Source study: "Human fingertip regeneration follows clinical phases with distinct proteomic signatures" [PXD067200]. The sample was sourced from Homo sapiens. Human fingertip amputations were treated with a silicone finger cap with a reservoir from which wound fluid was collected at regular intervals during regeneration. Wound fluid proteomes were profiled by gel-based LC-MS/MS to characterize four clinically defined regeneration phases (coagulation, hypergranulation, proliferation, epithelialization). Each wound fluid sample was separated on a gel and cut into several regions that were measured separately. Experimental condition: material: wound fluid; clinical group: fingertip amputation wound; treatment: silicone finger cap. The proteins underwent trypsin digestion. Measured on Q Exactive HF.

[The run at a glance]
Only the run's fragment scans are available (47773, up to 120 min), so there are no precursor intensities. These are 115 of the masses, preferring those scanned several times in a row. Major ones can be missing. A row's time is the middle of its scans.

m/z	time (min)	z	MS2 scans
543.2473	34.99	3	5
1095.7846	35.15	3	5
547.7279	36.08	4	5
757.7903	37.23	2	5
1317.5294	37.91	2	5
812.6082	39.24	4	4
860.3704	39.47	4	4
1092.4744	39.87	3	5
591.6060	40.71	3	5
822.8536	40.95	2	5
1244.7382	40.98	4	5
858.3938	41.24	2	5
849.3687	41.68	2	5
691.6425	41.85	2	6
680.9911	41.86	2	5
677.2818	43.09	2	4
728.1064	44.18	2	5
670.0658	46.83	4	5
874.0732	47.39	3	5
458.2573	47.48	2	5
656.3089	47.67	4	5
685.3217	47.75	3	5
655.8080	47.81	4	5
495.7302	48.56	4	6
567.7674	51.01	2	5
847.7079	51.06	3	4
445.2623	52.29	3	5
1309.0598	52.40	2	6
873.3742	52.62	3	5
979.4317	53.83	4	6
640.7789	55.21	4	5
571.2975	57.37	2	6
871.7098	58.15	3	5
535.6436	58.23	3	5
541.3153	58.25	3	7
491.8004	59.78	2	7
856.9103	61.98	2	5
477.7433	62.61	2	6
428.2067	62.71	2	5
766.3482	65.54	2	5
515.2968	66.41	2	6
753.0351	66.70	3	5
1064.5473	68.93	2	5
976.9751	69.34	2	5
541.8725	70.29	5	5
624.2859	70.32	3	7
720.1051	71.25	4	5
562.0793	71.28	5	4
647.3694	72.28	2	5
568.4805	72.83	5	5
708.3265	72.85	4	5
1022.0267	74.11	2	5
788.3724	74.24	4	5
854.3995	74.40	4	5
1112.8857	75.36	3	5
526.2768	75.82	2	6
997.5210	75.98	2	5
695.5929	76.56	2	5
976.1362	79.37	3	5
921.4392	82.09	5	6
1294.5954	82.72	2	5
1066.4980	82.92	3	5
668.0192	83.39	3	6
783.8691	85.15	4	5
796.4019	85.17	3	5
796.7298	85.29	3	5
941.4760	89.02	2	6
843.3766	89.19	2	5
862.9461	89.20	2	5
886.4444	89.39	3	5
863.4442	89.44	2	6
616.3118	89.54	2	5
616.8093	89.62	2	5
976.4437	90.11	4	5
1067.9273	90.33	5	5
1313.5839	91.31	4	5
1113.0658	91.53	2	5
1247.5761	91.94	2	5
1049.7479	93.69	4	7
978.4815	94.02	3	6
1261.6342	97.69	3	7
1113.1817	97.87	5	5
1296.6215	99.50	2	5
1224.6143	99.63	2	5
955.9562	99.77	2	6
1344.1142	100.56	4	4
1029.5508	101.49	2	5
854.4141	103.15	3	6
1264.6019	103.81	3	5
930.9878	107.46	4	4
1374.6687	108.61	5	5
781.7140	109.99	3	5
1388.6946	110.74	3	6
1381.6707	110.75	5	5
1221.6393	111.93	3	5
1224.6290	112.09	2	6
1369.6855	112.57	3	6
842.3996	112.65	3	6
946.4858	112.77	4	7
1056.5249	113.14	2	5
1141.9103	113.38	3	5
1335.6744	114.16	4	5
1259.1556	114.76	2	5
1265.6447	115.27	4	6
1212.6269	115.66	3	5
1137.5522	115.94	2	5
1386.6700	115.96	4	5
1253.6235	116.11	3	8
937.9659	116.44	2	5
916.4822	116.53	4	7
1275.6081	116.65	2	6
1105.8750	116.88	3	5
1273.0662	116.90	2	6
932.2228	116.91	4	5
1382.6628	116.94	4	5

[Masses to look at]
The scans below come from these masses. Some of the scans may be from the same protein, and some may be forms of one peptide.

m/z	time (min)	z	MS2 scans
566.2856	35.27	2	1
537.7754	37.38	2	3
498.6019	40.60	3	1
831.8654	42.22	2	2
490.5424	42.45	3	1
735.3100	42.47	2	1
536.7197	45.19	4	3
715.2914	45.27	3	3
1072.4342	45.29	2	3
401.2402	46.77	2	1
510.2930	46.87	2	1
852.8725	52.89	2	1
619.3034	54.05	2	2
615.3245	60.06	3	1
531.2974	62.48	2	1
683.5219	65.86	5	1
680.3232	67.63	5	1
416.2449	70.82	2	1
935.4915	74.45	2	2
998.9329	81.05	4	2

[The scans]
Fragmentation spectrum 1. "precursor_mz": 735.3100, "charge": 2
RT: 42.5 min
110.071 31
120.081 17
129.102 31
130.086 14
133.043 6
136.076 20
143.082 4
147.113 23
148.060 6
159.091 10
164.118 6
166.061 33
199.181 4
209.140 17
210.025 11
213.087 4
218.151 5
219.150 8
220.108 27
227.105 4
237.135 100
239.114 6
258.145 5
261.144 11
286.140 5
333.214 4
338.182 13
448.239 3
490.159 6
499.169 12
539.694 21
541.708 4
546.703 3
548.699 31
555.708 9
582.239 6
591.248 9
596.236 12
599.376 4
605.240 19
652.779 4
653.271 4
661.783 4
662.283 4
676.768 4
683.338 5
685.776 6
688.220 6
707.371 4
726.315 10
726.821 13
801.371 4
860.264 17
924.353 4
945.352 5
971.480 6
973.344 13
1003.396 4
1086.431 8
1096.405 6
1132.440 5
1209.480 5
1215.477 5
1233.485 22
Peak labels: 148.06 [y1 +E] | 261.14 [y2 +L] | 683.34 [y6] | 1003.40 [y8 +C[+57.0215]C[+57.0215]] | 1132.44 [y9 +E] | 1233.49 [y10 +T] | 685.78 [y11^2 +H] | 237.14 [b2 +VH] | 338.18 [b3 +T] | 924.35 [b7] | 548.70 [b9^2 +GD] | 1209.48 [b10 +L] | 605.24 [b10^2] | 661.78 [b11^2 +L] | 1215.48 [y10-H2O] | 676.77 [y11-H2O^2] | 539.69 [b9-H2O^2] | 596.24 [b10-H2O^2] | 652.78 [b11-H2O^2] | 209.14 [a2] | 239.11 [int HT] | 286.14 [int GDL] | 110.07 [Imm-H] | 133.04 [Imm-C(cam)] | 662.28 [b11^2+i]
Assignment: VHTEC[+57.0215]C[+57.0215]HGDLLE [0.99]

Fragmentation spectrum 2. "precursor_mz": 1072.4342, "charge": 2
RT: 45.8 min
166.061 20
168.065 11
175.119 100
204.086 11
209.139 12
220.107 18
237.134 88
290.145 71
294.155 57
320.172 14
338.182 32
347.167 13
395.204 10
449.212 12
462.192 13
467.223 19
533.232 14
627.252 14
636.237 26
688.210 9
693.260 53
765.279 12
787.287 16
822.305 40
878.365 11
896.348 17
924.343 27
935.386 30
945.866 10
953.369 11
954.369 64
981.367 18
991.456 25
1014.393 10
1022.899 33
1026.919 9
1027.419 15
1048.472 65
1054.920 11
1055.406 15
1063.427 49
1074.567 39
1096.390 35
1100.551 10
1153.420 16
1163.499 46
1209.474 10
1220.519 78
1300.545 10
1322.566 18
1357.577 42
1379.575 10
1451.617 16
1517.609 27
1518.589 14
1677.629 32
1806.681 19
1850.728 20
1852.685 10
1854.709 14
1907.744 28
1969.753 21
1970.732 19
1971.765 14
Against scan 1, this peptide measures about 674.25 Da heavier. The peaks in common include scan 1's b2, b3, b7 and b10. Moved by the same mass: that scan's y1 to 822.31 (y6 here), y2 to 935.39 (y7 here), y6 to 1357.58 (y11 here), y8 to 1677.63 (y13 here), y9 to 1806.68 (y14 here).
Peak labels: 175.12 [y1 +R] | 290.15 [y2 +D] | 462.19 [y3 +D[+57.0215]] | 533.23 [y4 +A] | 693.26 [y5 +C[+57.0215]] | 822.31 [y6 +E] | 935.39 [y7 +L] | 1048.47 [y8 +L] | 1163.50 [y9 +D] | 1220.52 [y10 +G] | 1357.58 [y11 +H] | 1517.61 [y12 +C[+57.0215]] | 1677.63 [y13 +C[+57.0215]] | 1806.68 [y14 +E] | 1907.74 [y15 +T] | 954.37 [y15^2] | 1022.90 [y16^2 +H] | 237.13 [b2 +VH] | 338.18 [b3 +T] | 467.22 [b4 +E] | 627.25 [b5 +C[+57.0215]] | 787.29 [b6 +C[+57.0215]] | 924.34 [b7 +H] | 981.37 [b8 +G] | 1096.39 [b9 +D] | 1209.47 [b10 +L] | 1322.57 [b11 +L] | 1451.62 [b12 +E] | 1854.71 [b15 +C[+57.0215]AD[+57.0215]] | 1969.75 [b16 +D] | 1014.39 [y16-NH3^2] | 320.17 [b3-H2O] | 449.21 [b4-H2O] | 209.14 [a2] | 896.35 [a7] | 953.37 [a8] | 1063.43 [parent-H2O^2]
Assignment: VHTEC[+57.0215]C[+57.0215]HGDLLEC[+57.0215]AD[+57.0215]DR [0.85]; else VHTEC[+57.0215]C[+57.0215]HGDLLEC[+57.0215]ADD[+57.0215]R [0.05]

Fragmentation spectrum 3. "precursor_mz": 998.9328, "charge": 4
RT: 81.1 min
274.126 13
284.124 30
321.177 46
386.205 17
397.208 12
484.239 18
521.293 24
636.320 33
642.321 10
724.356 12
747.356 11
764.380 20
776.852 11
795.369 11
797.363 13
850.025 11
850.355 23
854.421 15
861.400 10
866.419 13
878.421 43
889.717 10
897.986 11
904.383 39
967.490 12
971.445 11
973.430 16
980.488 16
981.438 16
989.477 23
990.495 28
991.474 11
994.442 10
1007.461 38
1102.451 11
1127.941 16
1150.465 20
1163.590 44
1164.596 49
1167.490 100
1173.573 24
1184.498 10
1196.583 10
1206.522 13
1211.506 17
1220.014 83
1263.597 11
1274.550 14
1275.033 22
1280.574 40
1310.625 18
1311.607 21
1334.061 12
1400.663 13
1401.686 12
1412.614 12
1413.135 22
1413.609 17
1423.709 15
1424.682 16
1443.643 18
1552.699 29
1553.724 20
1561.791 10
Peak labels: no ion series assigned
Assignment: not identified

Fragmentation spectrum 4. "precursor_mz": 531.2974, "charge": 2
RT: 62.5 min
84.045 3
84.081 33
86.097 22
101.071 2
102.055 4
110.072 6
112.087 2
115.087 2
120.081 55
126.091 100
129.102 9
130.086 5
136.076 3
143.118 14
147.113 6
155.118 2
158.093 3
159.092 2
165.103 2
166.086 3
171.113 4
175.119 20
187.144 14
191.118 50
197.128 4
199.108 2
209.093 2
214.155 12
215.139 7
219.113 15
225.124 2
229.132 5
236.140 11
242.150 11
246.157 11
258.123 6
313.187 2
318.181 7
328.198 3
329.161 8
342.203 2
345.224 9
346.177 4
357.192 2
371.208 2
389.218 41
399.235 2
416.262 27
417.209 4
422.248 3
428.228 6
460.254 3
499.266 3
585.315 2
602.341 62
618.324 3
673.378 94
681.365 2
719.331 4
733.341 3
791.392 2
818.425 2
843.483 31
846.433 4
Peak labels: 175.12 [y1 +R] | 246.16 [y2 +A] | 345.22 [y3 +V] | 416.26 [y4 +A] | 602.34 [y5 +W] | 673.38 [y6 +A] | 843.48 [y7 +K[+42.0106]] | 422.25 [y7^2] | 219.11 [b2 +AF] | 389.22 [b3 +K[+42.0106]] | 460.25 [b4 +A] | 158.09 [y1-NH3] | 229.13 [y2-NH3] | 328.20 [y3-NH3] | 399.24 [y4-NH3] | 585.32 [y5-NH3] | 371.21 [b3-H2O] | 191.12 [a2] | 171.11 [int AV] | 214.16 [int K[+42.0106]A-CO] | 242.15 [int K[+42.0106]A] | 258.12 [int AW] | 318.18 [int FK[+42.0106]] | 329.16 [int AWA] | 357.19 [int WAV] | 428.23 [int K[+42.0106]AW] | 499.27 [int K[+42.0106]AWA] | 112.09 [Imm-R-NH3] | 120.08 [Imm-F] | 126.09 [Imm-K(ac)-NH3] | 143.12 [Imm-K(ac)] | 159.09 [Imm-W]
Assignment: AFK[+42.0106]AWAVAR [0.90]

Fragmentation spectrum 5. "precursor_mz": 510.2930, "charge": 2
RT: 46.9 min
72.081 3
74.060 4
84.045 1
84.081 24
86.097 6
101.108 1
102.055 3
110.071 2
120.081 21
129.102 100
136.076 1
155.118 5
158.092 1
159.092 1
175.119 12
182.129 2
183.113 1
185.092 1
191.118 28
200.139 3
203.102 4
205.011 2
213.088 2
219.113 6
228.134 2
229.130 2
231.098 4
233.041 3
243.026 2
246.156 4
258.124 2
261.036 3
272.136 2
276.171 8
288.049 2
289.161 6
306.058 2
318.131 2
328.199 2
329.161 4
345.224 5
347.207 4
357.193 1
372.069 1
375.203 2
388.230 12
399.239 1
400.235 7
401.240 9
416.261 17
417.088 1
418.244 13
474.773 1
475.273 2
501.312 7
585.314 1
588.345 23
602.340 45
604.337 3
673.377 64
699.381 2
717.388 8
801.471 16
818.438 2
Relative to scan 4, the neutral mass is about 42.01 Da lighter. The peaks in common include that scan's b2, y1, y2, y3, y4, y5 and y6. Moved by the same mass, divided by the ion's charge: scan 4's b3 to 347.21, b4 to 418.24, y7 to 801.47, y7^2 to 401.24.
Peak labels: 175.12 [y1 +R] | 246.16 [y2 +A] | 345.22 [y3 +V] | 416.26 [y4 +A] | 602.34 [y5 +W] | 673.38 [y6 +A] | 801.47 [y7 +K] | 401.24 [y7^2] | 474.77 [y8^2 +F] | 219.11 [b2 +AF] | 347.21 [b3 +K] | 418.24 [b4 +A] | 158.09 [y1-NH3] | 229.13 [y2-NH3] | 328.20 [y3-NH3] | 585.31 [y5-NH3] | 400.24 [b4-H2O] | 191.12 [a2] | 200.14 [int KA] | 258.12 [int AW] | 276.17 [int FK] | 329.16 [int AWA] | 357.19 [int WAV] | 72.08 [Imm-V] | 84.08 [Imm-K-NH3] | 101.11 [Imm-K] | 120.08 [Imm-F] | 159.09 [Imm-W] | 475.27 [y8^2+i]
Assignment: AFKAWAVAR [0.99]

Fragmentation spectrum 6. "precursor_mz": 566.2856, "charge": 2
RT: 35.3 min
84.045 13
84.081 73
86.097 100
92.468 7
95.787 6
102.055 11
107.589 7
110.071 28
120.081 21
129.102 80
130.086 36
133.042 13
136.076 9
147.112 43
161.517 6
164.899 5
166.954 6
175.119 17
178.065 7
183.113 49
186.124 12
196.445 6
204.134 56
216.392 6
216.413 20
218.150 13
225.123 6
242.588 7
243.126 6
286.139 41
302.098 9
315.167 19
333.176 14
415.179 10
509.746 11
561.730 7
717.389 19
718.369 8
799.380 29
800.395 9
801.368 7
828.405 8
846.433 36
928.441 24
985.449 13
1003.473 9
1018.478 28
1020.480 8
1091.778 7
Peak labels: 147.11 [y1 +K] | 204.13 [y2 +G] | 333.18 [y3 +E] | 717.39 [y6 +LRD] | 846.43 [y7 +E] | 1018.48 [y8 +D[+57.0215]] | 509.75 [y8^2] | 286.14 [b2 +LD[+57.0215]] | 415.18 [b3 +E] | 799.38 [b6 +LRD] | 928.44 [b7 +E] | 985.45 [b8 +G] | 129.10 [y1-H2O] | 130.09 [y1-NH3] | 186.12 [y2-H2O] | 315.17 [y3-H2O] | 828.41 [y7-H2O] | 302.10 [int D[+57.0215]E] | 84.05 [Imm-E-H2O] | 84.08 [Imm-K-NH3] | 86.10 [Imm-L/I] | 102.06 [Imm-E]
Assignment: LD[+57.0215]ELRDEGK [0.90]

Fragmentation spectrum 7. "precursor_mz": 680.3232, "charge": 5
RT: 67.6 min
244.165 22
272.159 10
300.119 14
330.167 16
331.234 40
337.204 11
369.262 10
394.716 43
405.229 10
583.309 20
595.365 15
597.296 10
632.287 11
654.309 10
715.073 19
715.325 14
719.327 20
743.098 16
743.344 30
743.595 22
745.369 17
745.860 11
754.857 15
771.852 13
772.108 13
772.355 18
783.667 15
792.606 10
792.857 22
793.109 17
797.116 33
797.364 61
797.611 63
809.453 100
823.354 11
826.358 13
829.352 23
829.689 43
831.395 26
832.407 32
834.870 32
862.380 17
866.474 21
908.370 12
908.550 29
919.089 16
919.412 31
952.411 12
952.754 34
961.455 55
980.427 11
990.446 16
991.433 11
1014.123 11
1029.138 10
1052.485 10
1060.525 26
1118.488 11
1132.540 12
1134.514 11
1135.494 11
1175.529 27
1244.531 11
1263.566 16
Peak labels: 331.23 [y3 +LAK] | 337.20 [y6^2 +RAD] | 394.72 [y7^2 +D] | 1134.51 [y10 +C[+57.0215]AD] | 1263.57 [y11 +E] | 632.29 [y11^2] | 745.37 [y13^2 +LL] | 831.40 [y15^2 +GD] | 783.67 [y20^3] | 829.35 [y21^3 +H] | 862.38 [y22^3 +V] | 1132.54 [b19^2] | 829.69 [y21^3+i]
Assignment: [+42.0106]-LVTDLTKVHTEC[+57.0215]C[+57.0215]HGDLLEC[+57.0215]ADDRADLAK [0.20]; else LVTDLTK[+42.0106]VHTEC[+57.0215]C[+57.0215]HGDLLEC[+57.0215]ADDRADLAK [0.15]

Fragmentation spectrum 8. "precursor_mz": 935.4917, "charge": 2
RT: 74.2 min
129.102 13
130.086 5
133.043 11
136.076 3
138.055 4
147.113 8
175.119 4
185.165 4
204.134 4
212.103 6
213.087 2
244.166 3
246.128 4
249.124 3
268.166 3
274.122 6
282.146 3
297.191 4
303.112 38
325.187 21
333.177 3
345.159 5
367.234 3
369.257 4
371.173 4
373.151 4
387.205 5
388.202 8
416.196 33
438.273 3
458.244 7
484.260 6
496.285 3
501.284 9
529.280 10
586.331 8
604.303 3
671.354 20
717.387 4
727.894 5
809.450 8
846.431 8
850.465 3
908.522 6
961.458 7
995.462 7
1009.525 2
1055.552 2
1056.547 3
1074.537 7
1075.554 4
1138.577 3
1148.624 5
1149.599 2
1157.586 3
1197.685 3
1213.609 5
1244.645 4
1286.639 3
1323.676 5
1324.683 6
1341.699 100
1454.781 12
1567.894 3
Against scan 6, this peptide measures about 738.41 Da heavier. The peaks in common include scan 6's y1, y2, y3, y6 and y7.
Peak labels: 147.11 [y1 +K] | 204.13 [y2 +G] | 333.18 [y3 +E] | 604.30 [y5 +RD] | 717.39 [y6 +L] | 846.43 [y7 +E] | 961.46 [y8 +D] | 1074.54 [y9 +L] | 1244.65 [y10 +K[+42.0106]] | 1341.70 [y11 +P] | 671.35 [y11^2] | 1454.78 [y12 +L] | 727.89 [y12^2] | 303.11 [b3 +AAC[+57.0215]] | 416.20 [b4 +L] | 529.28 [b5 +L] | 129.10 [y1-H2O] | 130.09 [y1-NH3] | 1323.68 [y11-H2O] | 1324.68 [y11-NH3] | 388.20 [a4] | 501.28 [a5] | 246.13 [int C[+57.0215]L-CO] | 268.17 [int PK[+42.0106]] | 274.12 [int C[+57.0215]L] | 345.16 [int AC[+57.0215]L] | 387.21 [int C[+57.0215]LL] | 458.24 [int AC[+57.0215]LL] | 484.26 [int C[+57.0215]LLP] | 133.04 [Imm-C(cam)]
Assignment: AAC[+57.0215]LLPK[+42.0106]LDELRDEGK [0.90]

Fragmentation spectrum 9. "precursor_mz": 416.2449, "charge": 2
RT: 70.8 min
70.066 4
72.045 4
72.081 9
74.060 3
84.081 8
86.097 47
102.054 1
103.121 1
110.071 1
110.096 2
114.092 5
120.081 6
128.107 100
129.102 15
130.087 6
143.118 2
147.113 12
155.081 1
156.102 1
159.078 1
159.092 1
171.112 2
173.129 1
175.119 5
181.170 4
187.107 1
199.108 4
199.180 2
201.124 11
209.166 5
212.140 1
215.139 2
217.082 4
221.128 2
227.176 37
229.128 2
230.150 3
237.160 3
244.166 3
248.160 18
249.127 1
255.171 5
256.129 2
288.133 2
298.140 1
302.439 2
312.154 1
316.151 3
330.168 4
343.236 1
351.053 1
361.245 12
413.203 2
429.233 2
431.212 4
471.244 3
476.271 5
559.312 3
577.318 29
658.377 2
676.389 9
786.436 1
Peak labels: 147.11 [y1 +K] | 248.16 [y2 +T] | 361.25 [y3 +L] | 476.27 [y4 +D] | 577.32 [y5 +T] | 676.39 [y6 +V] | 156.10 [b1 +[+42.0106]-L] | 255.17 [b2 +V] | 471.24 [b4 +TD] | 129.10 [y1-H2O] | 130.09 [y1-NH3] | 230.15 [y2-H2O] | 343.24 [y3-H2O] | 559.31 [y5-H2O] | 658.38 [y6-H2O] | 237.16 [b2-H2O] | 128.11 [a1] | 227.18 [a2] | 173.13 [int VT-CO] | 201.12 [int VT] | 215.14 [int LT] | 217.08 [int TD] | 298.14 [int VTD-H2O] | 312.15 [int TDL-H2O] | 316.15 [int VTD] | 330.17 [int TDL] | 429.23 [int VTDL] | 431.21 [int TDLT] | 72.08 [Imm-V] | 74.06 [Imm-T] | 84.08 [Imm-K-NH3] | 86.10 [Imm-L/I]
Assignment: [+42.0106]-LVTDLTK [0.90]

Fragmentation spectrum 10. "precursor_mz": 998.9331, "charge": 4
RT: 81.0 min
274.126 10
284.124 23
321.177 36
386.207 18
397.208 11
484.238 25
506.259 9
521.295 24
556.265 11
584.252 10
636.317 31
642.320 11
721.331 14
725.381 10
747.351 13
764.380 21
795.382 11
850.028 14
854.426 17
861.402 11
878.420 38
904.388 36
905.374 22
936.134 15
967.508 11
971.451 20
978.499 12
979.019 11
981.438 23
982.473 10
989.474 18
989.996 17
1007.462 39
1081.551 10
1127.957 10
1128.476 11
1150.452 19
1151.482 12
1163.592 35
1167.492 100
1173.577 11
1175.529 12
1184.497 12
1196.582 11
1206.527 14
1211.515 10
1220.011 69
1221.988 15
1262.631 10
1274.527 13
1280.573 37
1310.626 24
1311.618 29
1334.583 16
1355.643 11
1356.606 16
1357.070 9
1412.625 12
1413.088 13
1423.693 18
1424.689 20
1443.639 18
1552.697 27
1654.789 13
Peak labels: no ion series assigned
Assignment: none found

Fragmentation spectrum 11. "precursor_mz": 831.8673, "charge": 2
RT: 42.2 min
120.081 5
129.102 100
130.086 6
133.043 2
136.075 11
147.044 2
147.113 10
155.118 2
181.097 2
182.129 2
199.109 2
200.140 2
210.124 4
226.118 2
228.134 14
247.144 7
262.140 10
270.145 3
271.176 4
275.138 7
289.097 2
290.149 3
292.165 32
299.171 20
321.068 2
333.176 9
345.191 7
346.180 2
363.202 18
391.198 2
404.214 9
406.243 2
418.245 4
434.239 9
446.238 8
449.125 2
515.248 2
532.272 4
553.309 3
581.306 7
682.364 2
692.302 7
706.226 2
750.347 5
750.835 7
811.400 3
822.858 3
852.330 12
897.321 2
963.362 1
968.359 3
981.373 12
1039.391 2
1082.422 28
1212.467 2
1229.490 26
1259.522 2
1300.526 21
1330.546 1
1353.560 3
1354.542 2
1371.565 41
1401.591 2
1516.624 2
Peak labels: 147.11 [y1 +K] | 262.14 [y2 +D] | 333.18 [y3 +A] | 404.21 [y4 +A] | 532.27 [y5 +Q] | 692.30 [y6 +C[+57.0215]] | 852.33 [y7 +C[+57.0215]] | 981.37 [y8 +E] | 1082.42 [y9 +T] | 1229.49 [y10 +F] | 1300.53 [y11 +A] | 1371.57 [y12 +A] | 292.17 [b2 +YK] | 363.20 [b3 +A] | 434.24 [b4 +A] | 581.31 [b5 +F] | 811.40 [b7 +TE] | 1259.52 [b10 +C[+57.0215]C[+57.0215]Q] | 1330.55 [b11 +A] | 1401.59 [b12 +A] | 1516.62 [b13 +D] | 129.10 [y1-H2O] | 130.09 [y1-NH3] | 515.25 [y5-NH3] | 963.36 [y8-H2O] | 1212.47 [y10-NH3] | 1353.56 [y12-H2O] | 1354.54 [y12-NH3] | 275.14 [b2-NH3] | 345.19 [b3-H2O] | 346.18 [b3-NH3] | 406.24 [a4] | 553.31 [a5] | 822.86 [parent-H2O^2] | 200.14 [int KA] | 271.18 [int KAA] | 289.10 [int C[+57.0215]Q] | 290.15 [int AAF] | 321.07 [int C[+57.0215]C[+57.0215]] | 391.20 [int AAFT] | 418.25 [int KAAF] | 449.13 [int C[+57.0215]C[+57.0215]Q] | 120.08 [Imm-F] | 133.04 [Imm-C(cam)] | 136.08 [Imm-Y]
Assignment: YKAAFTEC[+57.0215]C[+57.0215]QAADK [0.99]

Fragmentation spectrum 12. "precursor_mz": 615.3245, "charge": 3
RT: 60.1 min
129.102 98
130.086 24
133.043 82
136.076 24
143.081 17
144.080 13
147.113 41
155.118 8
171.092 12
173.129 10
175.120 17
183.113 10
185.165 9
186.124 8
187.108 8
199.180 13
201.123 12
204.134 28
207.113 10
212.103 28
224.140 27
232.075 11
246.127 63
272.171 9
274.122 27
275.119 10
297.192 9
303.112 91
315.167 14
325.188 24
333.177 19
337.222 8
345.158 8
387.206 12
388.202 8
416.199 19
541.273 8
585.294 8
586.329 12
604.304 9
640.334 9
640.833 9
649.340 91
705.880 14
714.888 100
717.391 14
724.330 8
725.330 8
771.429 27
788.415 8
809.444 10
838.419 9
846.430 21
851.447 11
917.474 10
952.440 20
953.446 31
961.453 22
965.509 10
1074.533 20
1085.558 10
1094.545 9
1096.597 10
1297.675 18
Compared with scan 8, the neutral mass is about 26.02 Da lighter. Recurring here: scan 8's y1, y2, y3, y5, y6, y7, y8 and y9. Shifted by that mass, divided by the ion's charge: scan 8's y12^2 to 714.89.
Peak labels: 147.11 [y1 +K] | 204.13 [y2 +G] | 333.18 [y3 +E] | 604.30 [y5 +RD] | 717.39 [y6 +L] | 846.43 [y7 +E] | 961.45 [y8 +D] | 1074.53 [y9 +L] | 714.89 [y12^2 +LP[+15.9949]K] | 771.43 [y13^2 +L] | 851.45 [y14^2 +C[+57.0215]] | 143.08 [b2 +AA] | 303.11 [b3 +C[+57.0215]] | 416.20 [b4 +L] | 129.10 [y1-H2O] | 130.09 [y1-NH3] | 186.12 [y2-H2O] | 187.11 [y2-NH3] | 315.17 [y3-H2O] | 1297.68 [y11-H2O] | 649.34 [y11-H2O^2] | 705.88 [y12-H2O^2] | 275.12 [a3] | 388.20 [a4] | 232.08 [int AC[+57.0215]] | 246.13 [int C[+57.0215]L-CO] | 274.12 [int C[+57.0215]L] | 345.16 [int AC[+57.0215]L] | 387.21 [int C[+57.0215]LL] | 133.04 [Imm-C(cam)]
Assignment: AAC[+57.0215]LLP[+15.9949]KLDELRDEGK [0.75]

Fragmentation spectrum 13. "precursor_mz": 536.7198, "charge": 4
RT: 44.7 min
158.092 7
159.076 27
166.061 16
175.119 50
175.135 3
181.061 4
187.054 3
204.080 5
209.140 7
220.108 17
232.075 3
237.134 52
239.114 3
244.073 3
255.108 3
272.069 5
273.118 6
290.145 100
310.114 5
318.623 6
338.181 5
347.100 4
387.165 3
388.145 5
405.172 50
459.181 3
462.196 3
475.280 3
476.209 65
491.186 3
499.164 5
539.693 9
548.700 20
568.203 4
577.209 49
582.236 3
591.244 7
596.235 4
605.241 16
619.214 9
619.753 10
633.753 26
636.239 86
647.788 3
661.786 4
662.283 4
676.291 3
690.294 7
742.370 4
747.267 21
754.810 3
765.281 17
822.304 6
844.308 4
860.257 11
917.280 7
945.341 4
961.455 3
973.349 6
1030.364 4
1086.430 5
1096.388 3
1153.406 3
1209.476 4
Same neutral mass as scan 2, at another charge. A modification may sit on another residue here, which would move the fragments between the two sites. The peaks in common include scan 2's b2, b3, y1 and y2.
Peak labels: 175.12 [y1 +R] | 290.15 [y2 +D] | 405.17 [y3 +D] | 476.21 [y4 +A] | 636.24 [y5 +C[+57.0215]] | 318.62 [y5^2] | 765.28 [y6 +E] | 237.13 [b2 +VH] | 338.18 [b3 +T] | 844.31 [b6 +E[+57.0215]C[+57.0215]C[+57.0215]] | 491.19 [b7^2 +H] | 1153.41 [b9 +GD] | 577.21 [b9^2] | 633.75 [b10^2 +L] | 690.29 [b11^2 +L] | 754.81 [b12^2 +E] | 158.09 [y1-NH3] | 273.12 [y2-NH3] | 387.17 [y3-H2O] | 388.15 [y3-NH3] | 459.18 [y4-NH3] | 619.21 [y5-NH3] | 310.11 [y5-NH3^2] | 747.27 [y6-H2O] | 568.20 [b9-H2O^2] | 209.14 [a2] | 204.08 [int C[+57.0215]A-CO] | 232.08 [int C[+57.0215]A] | 239.11 [int HT] | 347.10 [int E[+57.0215]C[+57.0215]]
Assignment: VHTE[+57.0215]C[+57.0215]C[+57.0215]HGDLLEC[+57.0215]ADDR [0.50]; else VHTEC[+57.0215]C[+57.0215]H[+57.0215]GDLLEC[+57.0215]ADDR [0.15]; else VHTEC[+57.0215]C[+57.0215]HGD[+57.0215]LLEC[+57.0215]ADDR [0.05]

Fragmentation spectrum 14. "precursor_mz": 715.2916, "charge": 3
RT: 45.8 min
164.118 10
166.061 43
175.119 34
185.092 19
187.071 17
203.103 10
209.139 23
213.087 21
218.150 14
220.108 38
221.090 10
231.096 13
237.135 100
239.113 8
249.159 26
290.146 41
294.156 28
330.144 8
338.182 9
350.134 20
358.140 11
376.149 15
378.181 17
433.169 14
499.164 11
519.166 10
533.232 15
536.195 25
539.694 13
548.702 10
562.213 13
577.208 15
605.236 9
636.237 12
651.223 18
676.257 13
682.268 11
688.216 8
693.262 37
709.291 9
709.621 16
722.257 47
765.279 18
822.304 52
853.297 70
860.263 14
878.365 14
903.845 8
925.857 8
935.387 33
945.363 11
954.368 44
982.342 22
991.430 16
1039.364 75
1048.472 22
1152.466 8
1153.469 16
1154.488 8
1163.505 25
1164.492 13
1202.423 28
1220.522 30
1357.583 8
The same neutral mass as scan 2, at another charge and at about the same time. The peaks in common include scan 2's y5, y6, y7, y8, y9, y10, y11 and y15^2.
Peak labels: 175.12 [y1 +R] | 290.15 [y2 +D] | 533.23 [y4 +AD[+57.0215]] | 693.26 [y5 +C[+57.0215]] | 822.30 [y6 +E] | 935.39 [y7 +L] | 1048.47 [y8 +L] | 1163.51 [y9 +D] | 1220.52 [y10 +G] | 1357.58 [y11 +H] | 903.85 [y14^2 +EC[+57.0215]C[+57.0215]] | 954.37 [y15^2 +T] | 682.27 [y16^3 +H] | 237.14 [b2 +VH] | 338.18 [b3 +T] | 548.70 [b9^2] | 945.36 [y15-H2O^2] | 539.69 [b9-H2O^2] | 209.14 [a2] | 709.29 [parent-H2O^3] | 709.62 [parent-NH3^3]
Assignment: VHTEC[+57.0215]C[+57.0215]HGDLLEC[+57.0215]AD[+57.0215]DR [0.70]

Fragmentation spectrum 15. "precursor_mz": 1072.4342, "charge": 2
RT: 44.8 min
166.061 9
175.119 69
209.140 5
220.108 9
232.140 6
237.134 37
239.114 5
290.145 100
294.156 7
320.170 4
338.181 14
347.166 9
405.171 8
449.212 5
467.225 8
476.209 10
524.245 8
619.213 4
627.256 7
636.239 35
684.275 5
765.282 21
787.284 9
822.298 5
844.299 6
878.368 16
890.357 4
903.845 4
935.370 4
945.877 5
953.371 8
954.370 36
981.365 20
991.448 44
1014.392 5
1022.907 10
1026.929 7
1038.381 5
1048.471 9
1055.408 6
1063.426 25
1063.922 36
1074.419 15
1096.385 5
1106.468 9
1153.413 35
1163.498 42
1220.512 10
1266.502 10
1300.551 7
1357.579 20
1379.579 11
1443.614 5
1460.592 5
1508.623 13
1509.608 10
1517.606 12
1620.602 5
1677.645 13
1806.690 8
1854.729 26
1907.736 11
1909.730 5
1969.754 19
Same precursor as scan 2. A modification may sit on another residue here, which would move the fragments between the two sites. Shared peaks include that scan's y2, y11, y12, y13, y14, y15, y15^2 and y16^2.
Peak labels: 175.12 [y1 +R] | 290.15 [y2 +D] | 405.17 [y3 +D] | 476.21 [y4 +A] | 636.24 [y5 +C[+57.0215]] | 765.28 [y6 +E] | 878.37 [y7 +L] | 991.45 [y8 +L] | 1106.47 [y9 +D] | 1163.50 [y10 +G] | 1357.58 [y11 +H[+57.0215]] | 1517.61 [y12 +C[+57.0215]] | 1677.65 [y13 +C[+57.0215]] | 1806.69 [y14 +E] | 903.85 [y14^2] | 1907.74 [y15 +T] | 954.37 [y15^2] | 1022.91 [y16^2 +H] | 237.13 [b2 +VH] | 338.18 [b3 +T] | 467.23 [b4 +E] | 627.26 [b5 +C[+57.0215]] | 787.28 [b6 +C[+57.0215]] | 981.37 [b7 +H[+57.0215]] | 1038.38 [b8 +G] | 1153.41 [b9 +D] | 1266.50 [b10 +L] | 1379.58 [b11 +L] | 1508.62 [b12 +E] | 1854.73 [b15 +C[+57.0215]AD] | 1969.75 [b16 +D] | 619.21 [y5-NH3] | 1014.39 [y16-NH3^2] | 320.17 [b3-H2O] | 449.21 [b4-H2O] | 209.14 [a2] | 953.37 [a7] | 1063.43 [parent-H2O^2] | 1063.92 [parent-NH3^2] | 239.11 [int HT]
Assignment: VHTEC[+57.0215]C[+57.0215]H[+57.0215]GDLLEC[+57.0215]ADDR [0.75]

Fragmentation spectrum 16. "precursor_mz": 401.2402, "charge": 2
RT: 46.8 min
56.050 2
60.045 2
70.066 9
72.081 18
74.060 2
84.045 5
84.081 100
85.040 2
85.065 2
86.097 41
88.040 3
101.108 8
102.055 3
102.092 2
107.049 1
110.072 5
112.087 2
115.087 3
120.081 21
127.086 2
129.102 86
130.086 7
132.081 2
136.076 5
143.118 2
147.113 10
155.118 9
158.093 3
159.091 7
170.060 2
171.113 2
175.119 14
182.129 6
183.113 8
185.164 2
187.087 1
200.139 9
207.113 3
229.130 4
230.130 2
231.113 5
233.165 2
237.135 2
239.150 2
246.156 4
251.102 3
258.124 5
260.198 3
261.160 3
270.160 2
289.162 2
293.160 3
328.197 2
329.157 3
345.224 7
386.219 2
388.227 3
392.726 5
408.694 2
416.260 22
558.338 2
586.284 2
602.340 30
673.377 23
Relative to scan 5, the neutral mass is about 218.11 Da lighter. Shared peaks include that scan's y1, y2, y3, y4, y5 and y6. Shifted by that mass: scan 5's b4 to 200.14 (b2 here).
Peak labels: 175.12 [y1 +R] | 246.16 [y2 +A] | 345.22 [y3 +V] | 416.26 [y4 +A] | 602.34 [y5 +W] | 673.38 [y6 +A] | 200.14 [b2 +KA] | 386.22 [b3 +W] | 229.13 [b4^2 +A] | 158.09 [y1-NH3] | 328.20 [y3-NH3] | 293.16 [y5-NH3^2] | 182.13 [b2-H2O] | 183.11 [b2-NH3] | 101.11 [a1] | 392.73 [parent-NH3^2] | 72.08 [Imm-V] | 84.08 [Imm-K-NH3] | 112.09 [Imm-R-NH3] | 159.09 [Imm-W]
Assignment: KAWAVAR [0.99]

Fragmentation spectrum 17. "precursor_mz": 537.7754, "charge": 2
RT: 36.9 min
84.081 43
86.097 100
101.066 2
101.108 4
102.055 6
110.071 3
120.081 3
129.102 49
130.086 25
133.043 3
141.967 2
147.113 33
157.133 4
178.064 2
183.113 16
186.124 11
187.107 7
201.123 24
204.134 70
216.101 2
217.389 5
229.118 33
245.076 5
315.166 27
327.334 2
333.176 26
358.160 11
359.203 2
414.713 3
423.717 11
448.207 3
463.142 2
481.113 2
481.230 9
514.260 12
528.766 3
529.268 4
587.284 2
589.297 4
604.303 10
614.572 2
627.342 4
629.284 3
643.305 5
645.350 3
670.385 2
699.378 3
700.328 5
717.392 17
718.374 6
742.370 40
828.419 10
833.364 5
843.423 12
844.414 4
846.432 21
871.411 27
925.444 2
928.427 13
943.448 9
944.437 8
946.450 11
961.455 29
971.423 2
Compared with scan 6, the neutral mass is about 57.02 Da lighter. Recurring here: scan 6's y1, y2, y3, y6 and y7. Moved by the same mass: scan 6's b2 to 229.12, b3 to 358.16, b6 to 742.37, b7 to 871.41, b8 to 928.43.
Peak labels: 147.11 [y1 +K] | 204.13 [y2 +G] | 333.18 [y3 +E] | 448.21 [y4 +D] | 604.30 [y5 +R] | 717.39 [y6 +L] | 359.20 [y6^2] | 846.43 [y7 +E] | 423.72 [y7^2] | 961.46 [y8 +D] | 481.23 [y8^2] | 229.12 [b2 +LD] | 358.16 [b3 +E] | 627.34 [b5 +LR] | 742.37 [b6 +D] | 871.41 [b7 +E] | 928.43 [b8 +G] | 129.10 [y1-H2O] | 130.09 [y1-NH3] | 186.12 [y2-H2O] | 187.11 [y2-NH3] | 315.17 [y3-H2O] | 587.28 [y5-NH3] | 699.38 [y6-H2O] | 828.42 [y7-H2O] | 414.71 [y7-H2O^2] | 943.45 [y8-H2O] | 944.44 [y8-NH3] | 201.12 [a2] | 843.42 [a7] | 528.77 [parent-H2O^2] | 529.27 [parent-NH3^2] | 245.08 [int DE] | 514.26 [int DELR] | 84.08 [Imm-K-NH3] | 86.10 [Imm-L/I] | 101.11 [Imm-K] | 102.06 [Imm-E]
Assignment: LDELRDEGK [0.99]

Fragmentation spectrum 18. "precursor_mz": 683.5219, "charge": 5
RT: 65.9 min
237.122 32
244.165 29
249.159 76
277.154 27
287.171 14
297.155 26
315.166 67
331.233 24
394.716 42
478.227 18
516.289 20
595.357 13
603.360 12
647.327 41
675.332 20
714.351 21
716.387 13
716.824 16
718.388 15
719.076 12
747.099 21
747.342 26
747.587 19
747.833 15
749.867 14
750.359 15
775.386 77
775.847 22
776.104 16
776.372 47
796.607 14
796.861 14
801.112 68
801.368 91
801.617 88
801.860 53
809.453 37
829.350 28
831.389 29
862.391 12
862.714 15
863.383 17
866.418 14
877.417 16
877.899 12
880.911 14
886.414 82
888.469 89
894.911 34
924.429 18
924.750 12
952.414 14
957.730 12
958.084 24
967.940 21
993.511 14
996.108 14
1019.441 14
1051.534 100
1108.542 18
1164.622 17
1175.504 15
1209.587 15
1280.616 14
Peak labels: 331.23 [y3 +LAK] | 394.72 [y7^2] | 831.39 [y15^2] | 829.35 [y21^3] | 862.39 [y22^3 +V] | 958.08 [y24^3 +TK[+58.0055]] | 886.41 [y8-NH3]
Assignment: LVTDLTK[+58.0055]VHTEC[+57.0215]C[+57.0215]HGDLLEC[+57.0215]ADDRADLAK [0.30]

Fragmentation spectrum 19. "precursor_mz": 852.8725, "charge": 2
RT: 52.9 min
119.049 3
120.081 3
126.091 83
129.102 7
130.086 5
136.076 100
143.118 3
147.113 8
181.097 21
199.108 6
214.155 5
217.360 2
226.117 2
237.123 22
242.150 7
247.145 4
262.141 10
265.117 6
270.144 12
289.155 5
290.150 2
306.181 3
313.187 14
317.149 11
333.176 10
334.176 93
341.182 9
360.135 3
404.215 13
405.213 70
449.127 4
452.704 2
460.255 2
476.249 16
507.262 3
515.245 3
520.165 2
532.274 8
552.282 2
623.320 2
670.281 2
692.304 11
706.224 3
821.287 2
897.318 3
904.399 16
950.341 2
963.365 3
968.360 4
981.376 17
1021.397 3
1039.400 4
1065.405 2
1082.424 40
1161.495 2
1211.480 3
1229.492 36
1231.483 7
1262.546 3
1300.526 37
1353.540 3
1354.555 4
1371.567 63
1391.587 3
Relative to scan 11, this peptide measures about 42.01 Da heavier. The peaks in common include scan 11's y4, y5, y6, y8, y9, y10, y11 and y12. Moved by the same mass: that scan's b2 to 334.18, b3 to 405.21, b4 to 476.25, b5 to 623.32.
Peak labels: 147.11 [y1 +K] | 262.14 [y2 +D] | 333.18 [y3 +A] | 404.22 [y4 +A] | 532.27 [y5 +Q] | 692.30 [y6 +C[+57.0215]] | 981.38 [y8 +EC[+57.0215]] | 1082.42 [y9 +T] | 1229.49 [y10 +F] | 1300.53 [y11 +A] | 1371.57 [y12 +A] | 334.18 [b2 +YK[+42.0106]] | 405.21 [b3 +A] | 476.25 [b4 +A] | 623.32 [b5 +F] | 129.10 [y1-H2O] | 130.09 [y1-NH3] | 515.25 [y5-NH3] | 963.37 [y8-H2O] | 1065.41 [y9-NH3] | 1211.48 [y10-H2O] | 317.15 [b2-NH3] | 1354.56 [b11-H2O] | 306.18 [a2] | 214.16 [int K[+42.0106]A-CO] | 242.15 [int K[+42.0106]A] | 290.15 [int AAF] | 313.19 [int K[+42.0106]AA] | 360.14 [int C[+57.0215]QA] | 449.13 [int C[+57.0215]C[+57.0215]Q] | 460.26 [int K[+42.0106]AAF] | 520.17 [int C[+57.0215]C[+57.0215]QA] | 120.08 [Imm-F] | 126.09 [Imm-K(ac)-NH3] | 136.08 [Imm-Y] | 143.12 [Imm-K(ac)]
Assignment: YK[+42.0106]AAFTEC[+57.0215]C[+57.0215]QAADK [0.90]

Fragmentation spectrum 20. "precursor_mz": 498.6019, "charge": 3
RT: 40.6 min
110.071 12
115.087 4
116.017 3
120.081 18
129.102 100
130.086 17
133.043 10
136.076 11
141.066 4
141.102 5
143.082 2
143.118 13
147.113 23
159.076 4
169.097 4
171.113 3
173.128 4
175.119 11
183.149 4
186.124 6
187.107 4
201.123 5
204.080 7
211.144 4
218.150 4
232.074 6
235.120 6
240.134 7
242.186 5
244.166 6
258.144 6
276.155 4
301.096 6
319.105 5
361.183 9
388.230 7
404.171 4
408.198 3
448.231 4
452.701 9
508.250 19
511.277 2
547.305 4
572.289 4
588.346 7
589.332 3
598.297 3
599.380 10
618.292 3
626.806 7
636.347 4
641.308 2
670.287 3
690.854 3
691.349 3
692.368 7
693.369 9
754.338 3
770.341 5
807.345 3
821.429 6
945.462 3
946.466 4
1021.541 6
Peak labels: 175.12 [y1 +R] | 361.18 [y3 +GE] | 508.25 [y4 +F] | 693.37 [y5 +K[+57.0215]] | 821.43 [y6 +Q] | 1021.54 [y8 +SL] | 511.28 [y8^2] | 626.81 [y10^2 +C[+57.0215]A] | 690.85 [y11^2 +K] | 242.19 [b2 +LK] | 618.29 [y10-NH3^2] | 120.08 [Imm-F] | 133.04 [Imm-C(cam)] | 691.35 [y11^2+i]
Assignment: LKC[+57.0215]ASLQK[+57.0215]FGER [0.75]

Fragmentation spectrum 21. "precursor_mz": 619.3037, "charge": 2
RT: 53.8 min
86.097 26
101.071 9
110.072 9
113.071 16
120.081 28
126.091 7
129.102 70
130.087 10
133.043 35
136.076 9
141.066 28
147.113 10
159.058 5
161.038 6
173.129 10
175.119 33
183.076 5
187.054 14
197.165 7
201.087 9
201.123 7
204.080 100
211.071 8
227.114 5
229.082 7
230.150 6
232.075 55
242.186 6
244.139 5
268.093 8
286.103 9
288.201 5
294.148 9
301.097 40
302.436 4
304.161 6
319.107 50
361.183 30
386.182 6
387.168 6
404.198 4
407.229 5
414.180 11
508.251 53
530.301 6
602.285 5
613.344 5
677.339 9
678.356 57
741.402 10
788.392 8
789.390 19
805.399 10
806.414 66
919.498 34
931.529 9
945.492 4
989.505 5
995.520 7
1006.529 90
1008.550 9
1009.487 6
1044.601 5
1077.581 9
Peak labels: 175.12 [y1 +R] | 304.16 [y2 +E] | 361.18 [y3 +G] | 508.25 [y4 +F] | 678.36 [y5 +K[+42.0106]] | 806.41 [y6 +Q] | 919.50 [y7 +L] | 1006.53 [y8 +S] | 232.08 [b2 +C[+57.0215]A] | 319.11 [b3 +S] | 789.39 [y6-NH3] | 989.51 [y8-NH3] | 301.10 [b3-H2O] | 414.18 [b4-H2O] | 133.04 [a1] | 204.08 [a2] | 173.13 [int SL-CO] | 201.12 [int SL] | 86.10 [Imm-L/I] | 101.07 [Imm-Q] | 120.08 [Imm-F] | 126.09 [Imm-K(ac)-NH3]
Assignment: C[+57.0215]ASLQK[+42.0106]FGER [0.45]; else C[+57.0215]ASIQK[+42.0106]FGER [0.45]

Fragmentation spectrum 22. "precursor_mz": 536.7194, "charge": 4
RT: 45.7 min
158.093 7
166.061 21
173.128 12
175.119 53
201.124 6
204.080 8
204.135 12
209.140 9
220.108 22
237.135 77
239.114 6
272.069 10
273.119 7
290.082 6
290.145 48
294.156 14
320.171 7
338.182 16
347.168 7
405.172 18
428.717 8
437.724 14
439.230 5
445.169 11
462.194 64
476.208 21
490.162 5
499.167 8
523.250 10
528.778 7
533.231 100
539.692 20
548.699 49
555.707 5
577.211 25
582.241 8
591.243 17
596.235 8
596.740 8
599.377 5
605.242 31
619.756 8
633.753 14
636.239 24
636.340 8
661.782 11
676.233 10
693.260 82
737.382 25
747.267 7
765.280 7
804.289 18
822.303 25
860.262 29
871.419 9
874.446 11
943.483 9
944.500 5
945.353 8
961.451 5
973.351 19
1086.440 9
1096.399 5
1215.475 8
Same neutral mass as scan 2, in a different charge state and at about the same time. Shared peaks include scan 2's b3, b9, y1, y2, y3, y4, y5 and y6.
Peak labels: 175.12 [y1 +R] | 290.15 [y2 +D] | 462.19 [y3 +D[+57.0215]] | 533.23 [y4 +A] | 693.26 [y5 +C[+57.0215]] | 822.30 [y6 +E] | 237.14 [b2 +VH] | 338.18 [b3 +T] | 1096.40 [b9] | 548.70 [b9^2] | 605.24 [b10^2 +L] | 661.78 [b11^2 +L] | 158.09 [y1-NH3] | 273.12 [y2-NH3] | 445.17 [y3-NH3] | 676.23 [y5-NH3] | 804.29 [y6-H2O] | 320.17 [b3-H2O] | 539.69 [b9-H2O^2] | 596.24 [b10-H2O^2] | 209.14 [a2] | 239.11 [int HT] | 272.07 [int EC[+57.0215]-H2O] | 290.08 [int EC[+57.0215]] | 596.74 [b10-H2O^2+i]
Assignment: VHTEC[+57.0215]C[+57.0215]HGDLLEC[+57.0215]AD[+57.0215]DR [0.70]

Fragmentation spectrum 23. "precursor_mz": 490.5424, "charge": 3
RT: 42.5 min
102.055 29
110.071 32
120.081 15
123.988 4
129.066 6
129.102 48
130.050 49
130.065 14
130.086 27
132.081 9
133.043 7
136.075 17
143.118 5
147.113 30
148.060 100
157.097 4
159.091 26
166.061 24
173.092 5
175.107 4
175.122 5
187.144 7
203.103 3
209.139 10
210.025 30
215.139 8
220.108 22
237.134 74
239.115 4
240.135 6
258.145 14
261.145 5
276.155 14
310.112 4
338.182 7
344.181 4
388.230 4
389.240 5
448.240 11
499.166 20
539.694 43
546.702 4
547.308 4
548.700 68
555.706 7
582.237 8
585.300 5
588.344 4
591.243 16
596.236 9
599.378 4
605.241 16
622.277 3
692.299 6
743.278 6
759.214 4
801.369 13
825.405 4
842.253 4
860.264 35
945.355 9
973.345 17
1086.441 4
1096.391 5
Same neutral mass as scan 1, in a different charge state and at about the same time. Recurring here: scan 1's b2, b3, b9^2, b10^2, y1 and y2.
Peak labels: 148.06 [y1 +E] | 261.15 [y2 +L] | 237.13 [b2 +VH] | 338.18 [b3 +T] | 1096.39 [b9] | 548.70 [b9^2] | 605.24 [b10^2 +L] | 130.05 [y1-H2O] | 539.69 [b9-H2O^2] | 596.24 [b10-H2O^2] | 209.14 [a2] | 239.12 [int HT] | 310.11 [int HGD] | 102.06 [Imm-E] | 110.07 [Imm-H] | 133.04 [Imm-C(cam)]
Assignment: VHTEC[+57.0215]C[+57.0215]HGDLLE [0.75]

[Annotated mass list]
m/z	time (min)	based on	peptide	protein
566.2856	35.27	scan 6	LD[+57.0215]ELRDEGK	ALB
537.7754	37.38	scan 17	LDELRDEGK	ALB
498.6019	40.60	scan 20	LKC[+57.0215]ASLQK[+57.0215]FGER (uncertain)	ALB, if the peptide is right
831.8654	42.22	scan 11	YKAAFTEC[+57.0215]C[+57.0215]QAADK	ALB
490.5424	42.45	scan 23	VHTEC[+57.0215]C[+57.0215]HGDLLE (uncertain)	ALB, if the peptide is right
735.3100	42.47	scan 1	VHTEC[+57.0215]C[+57.0215]HGDLLE	ALB
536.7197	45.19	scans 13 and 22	VHTEC[+57.0215]C[+57.0215]HGDLLEC[+57.0215]AD[+57.0215]DR (uncertain)	ALB, if the peptide is right
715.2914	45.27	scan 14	VHTEC[+57.0215]C[+57.0215]HGDLLEC[+57.0215]AD[+57.0215]DR (uncertain)	ALB, if the peptide is right
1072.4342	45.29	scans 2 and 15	VHTEC[+57.0215]C[+57.0215]HGDLLEC[+57.0215]AD[+57.0215]DR (site uncertain)	ALB
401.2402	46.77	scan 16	KAWAVAR	ALB (or a close relative)
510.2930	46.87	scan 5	AFKAWAVAR	ALB
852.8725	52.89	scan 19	YK[+42.0106]AAFTEC[+57.0215]C[+57.0215]QAADK	ALB
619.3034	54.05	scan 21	C[+57.0215]ASLQK[+42.0106]FGER (I or L uncertain)	ALB
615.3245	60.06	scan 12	AAC[+57.0215]LLP[+15.9949]KLDELRDEGK (uncertain)	ALB, if the peptide is right
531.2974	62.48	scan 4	AFK[+42.0106]AWAVAR	ALB
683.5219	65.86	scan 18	LVTDLTK[+58.0055]VHTEC[+57.0215]C[+57.0215]HGDLLEC[+57.0215]ADDRADLAK (only a guess)	ALB, if the peptide is right
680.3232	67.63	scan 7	[+42.0106]-LVTDLTKVHTEC[+57.0215]C[+57.0215]HGDLLEC[+57.0215]ADDRADLAK (only a guess)	ALB, if the peptide is right
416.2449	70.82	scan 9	[+42.0106]-LVTDLTK	ALB
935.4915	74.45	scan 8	AAC[+57.0215]LLPK[+42.0106]LDELRDEGK	ALB
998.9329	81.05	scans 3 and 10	unlabelled	-

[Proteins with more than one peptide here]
- Scans 1, 2, 4, 5, 6, 8, 9, 11, 16, 17, 19 and 21: 9 peptides of Albumin (ALB, P02768). These scans cover residues 185-214, 224-242 and 258-281 of its 609 residues. 1 of the peptides could also come from a close relative. Scans 7, 12, 13, 14, 15, 18, 20, 22 and 23 may belong here too.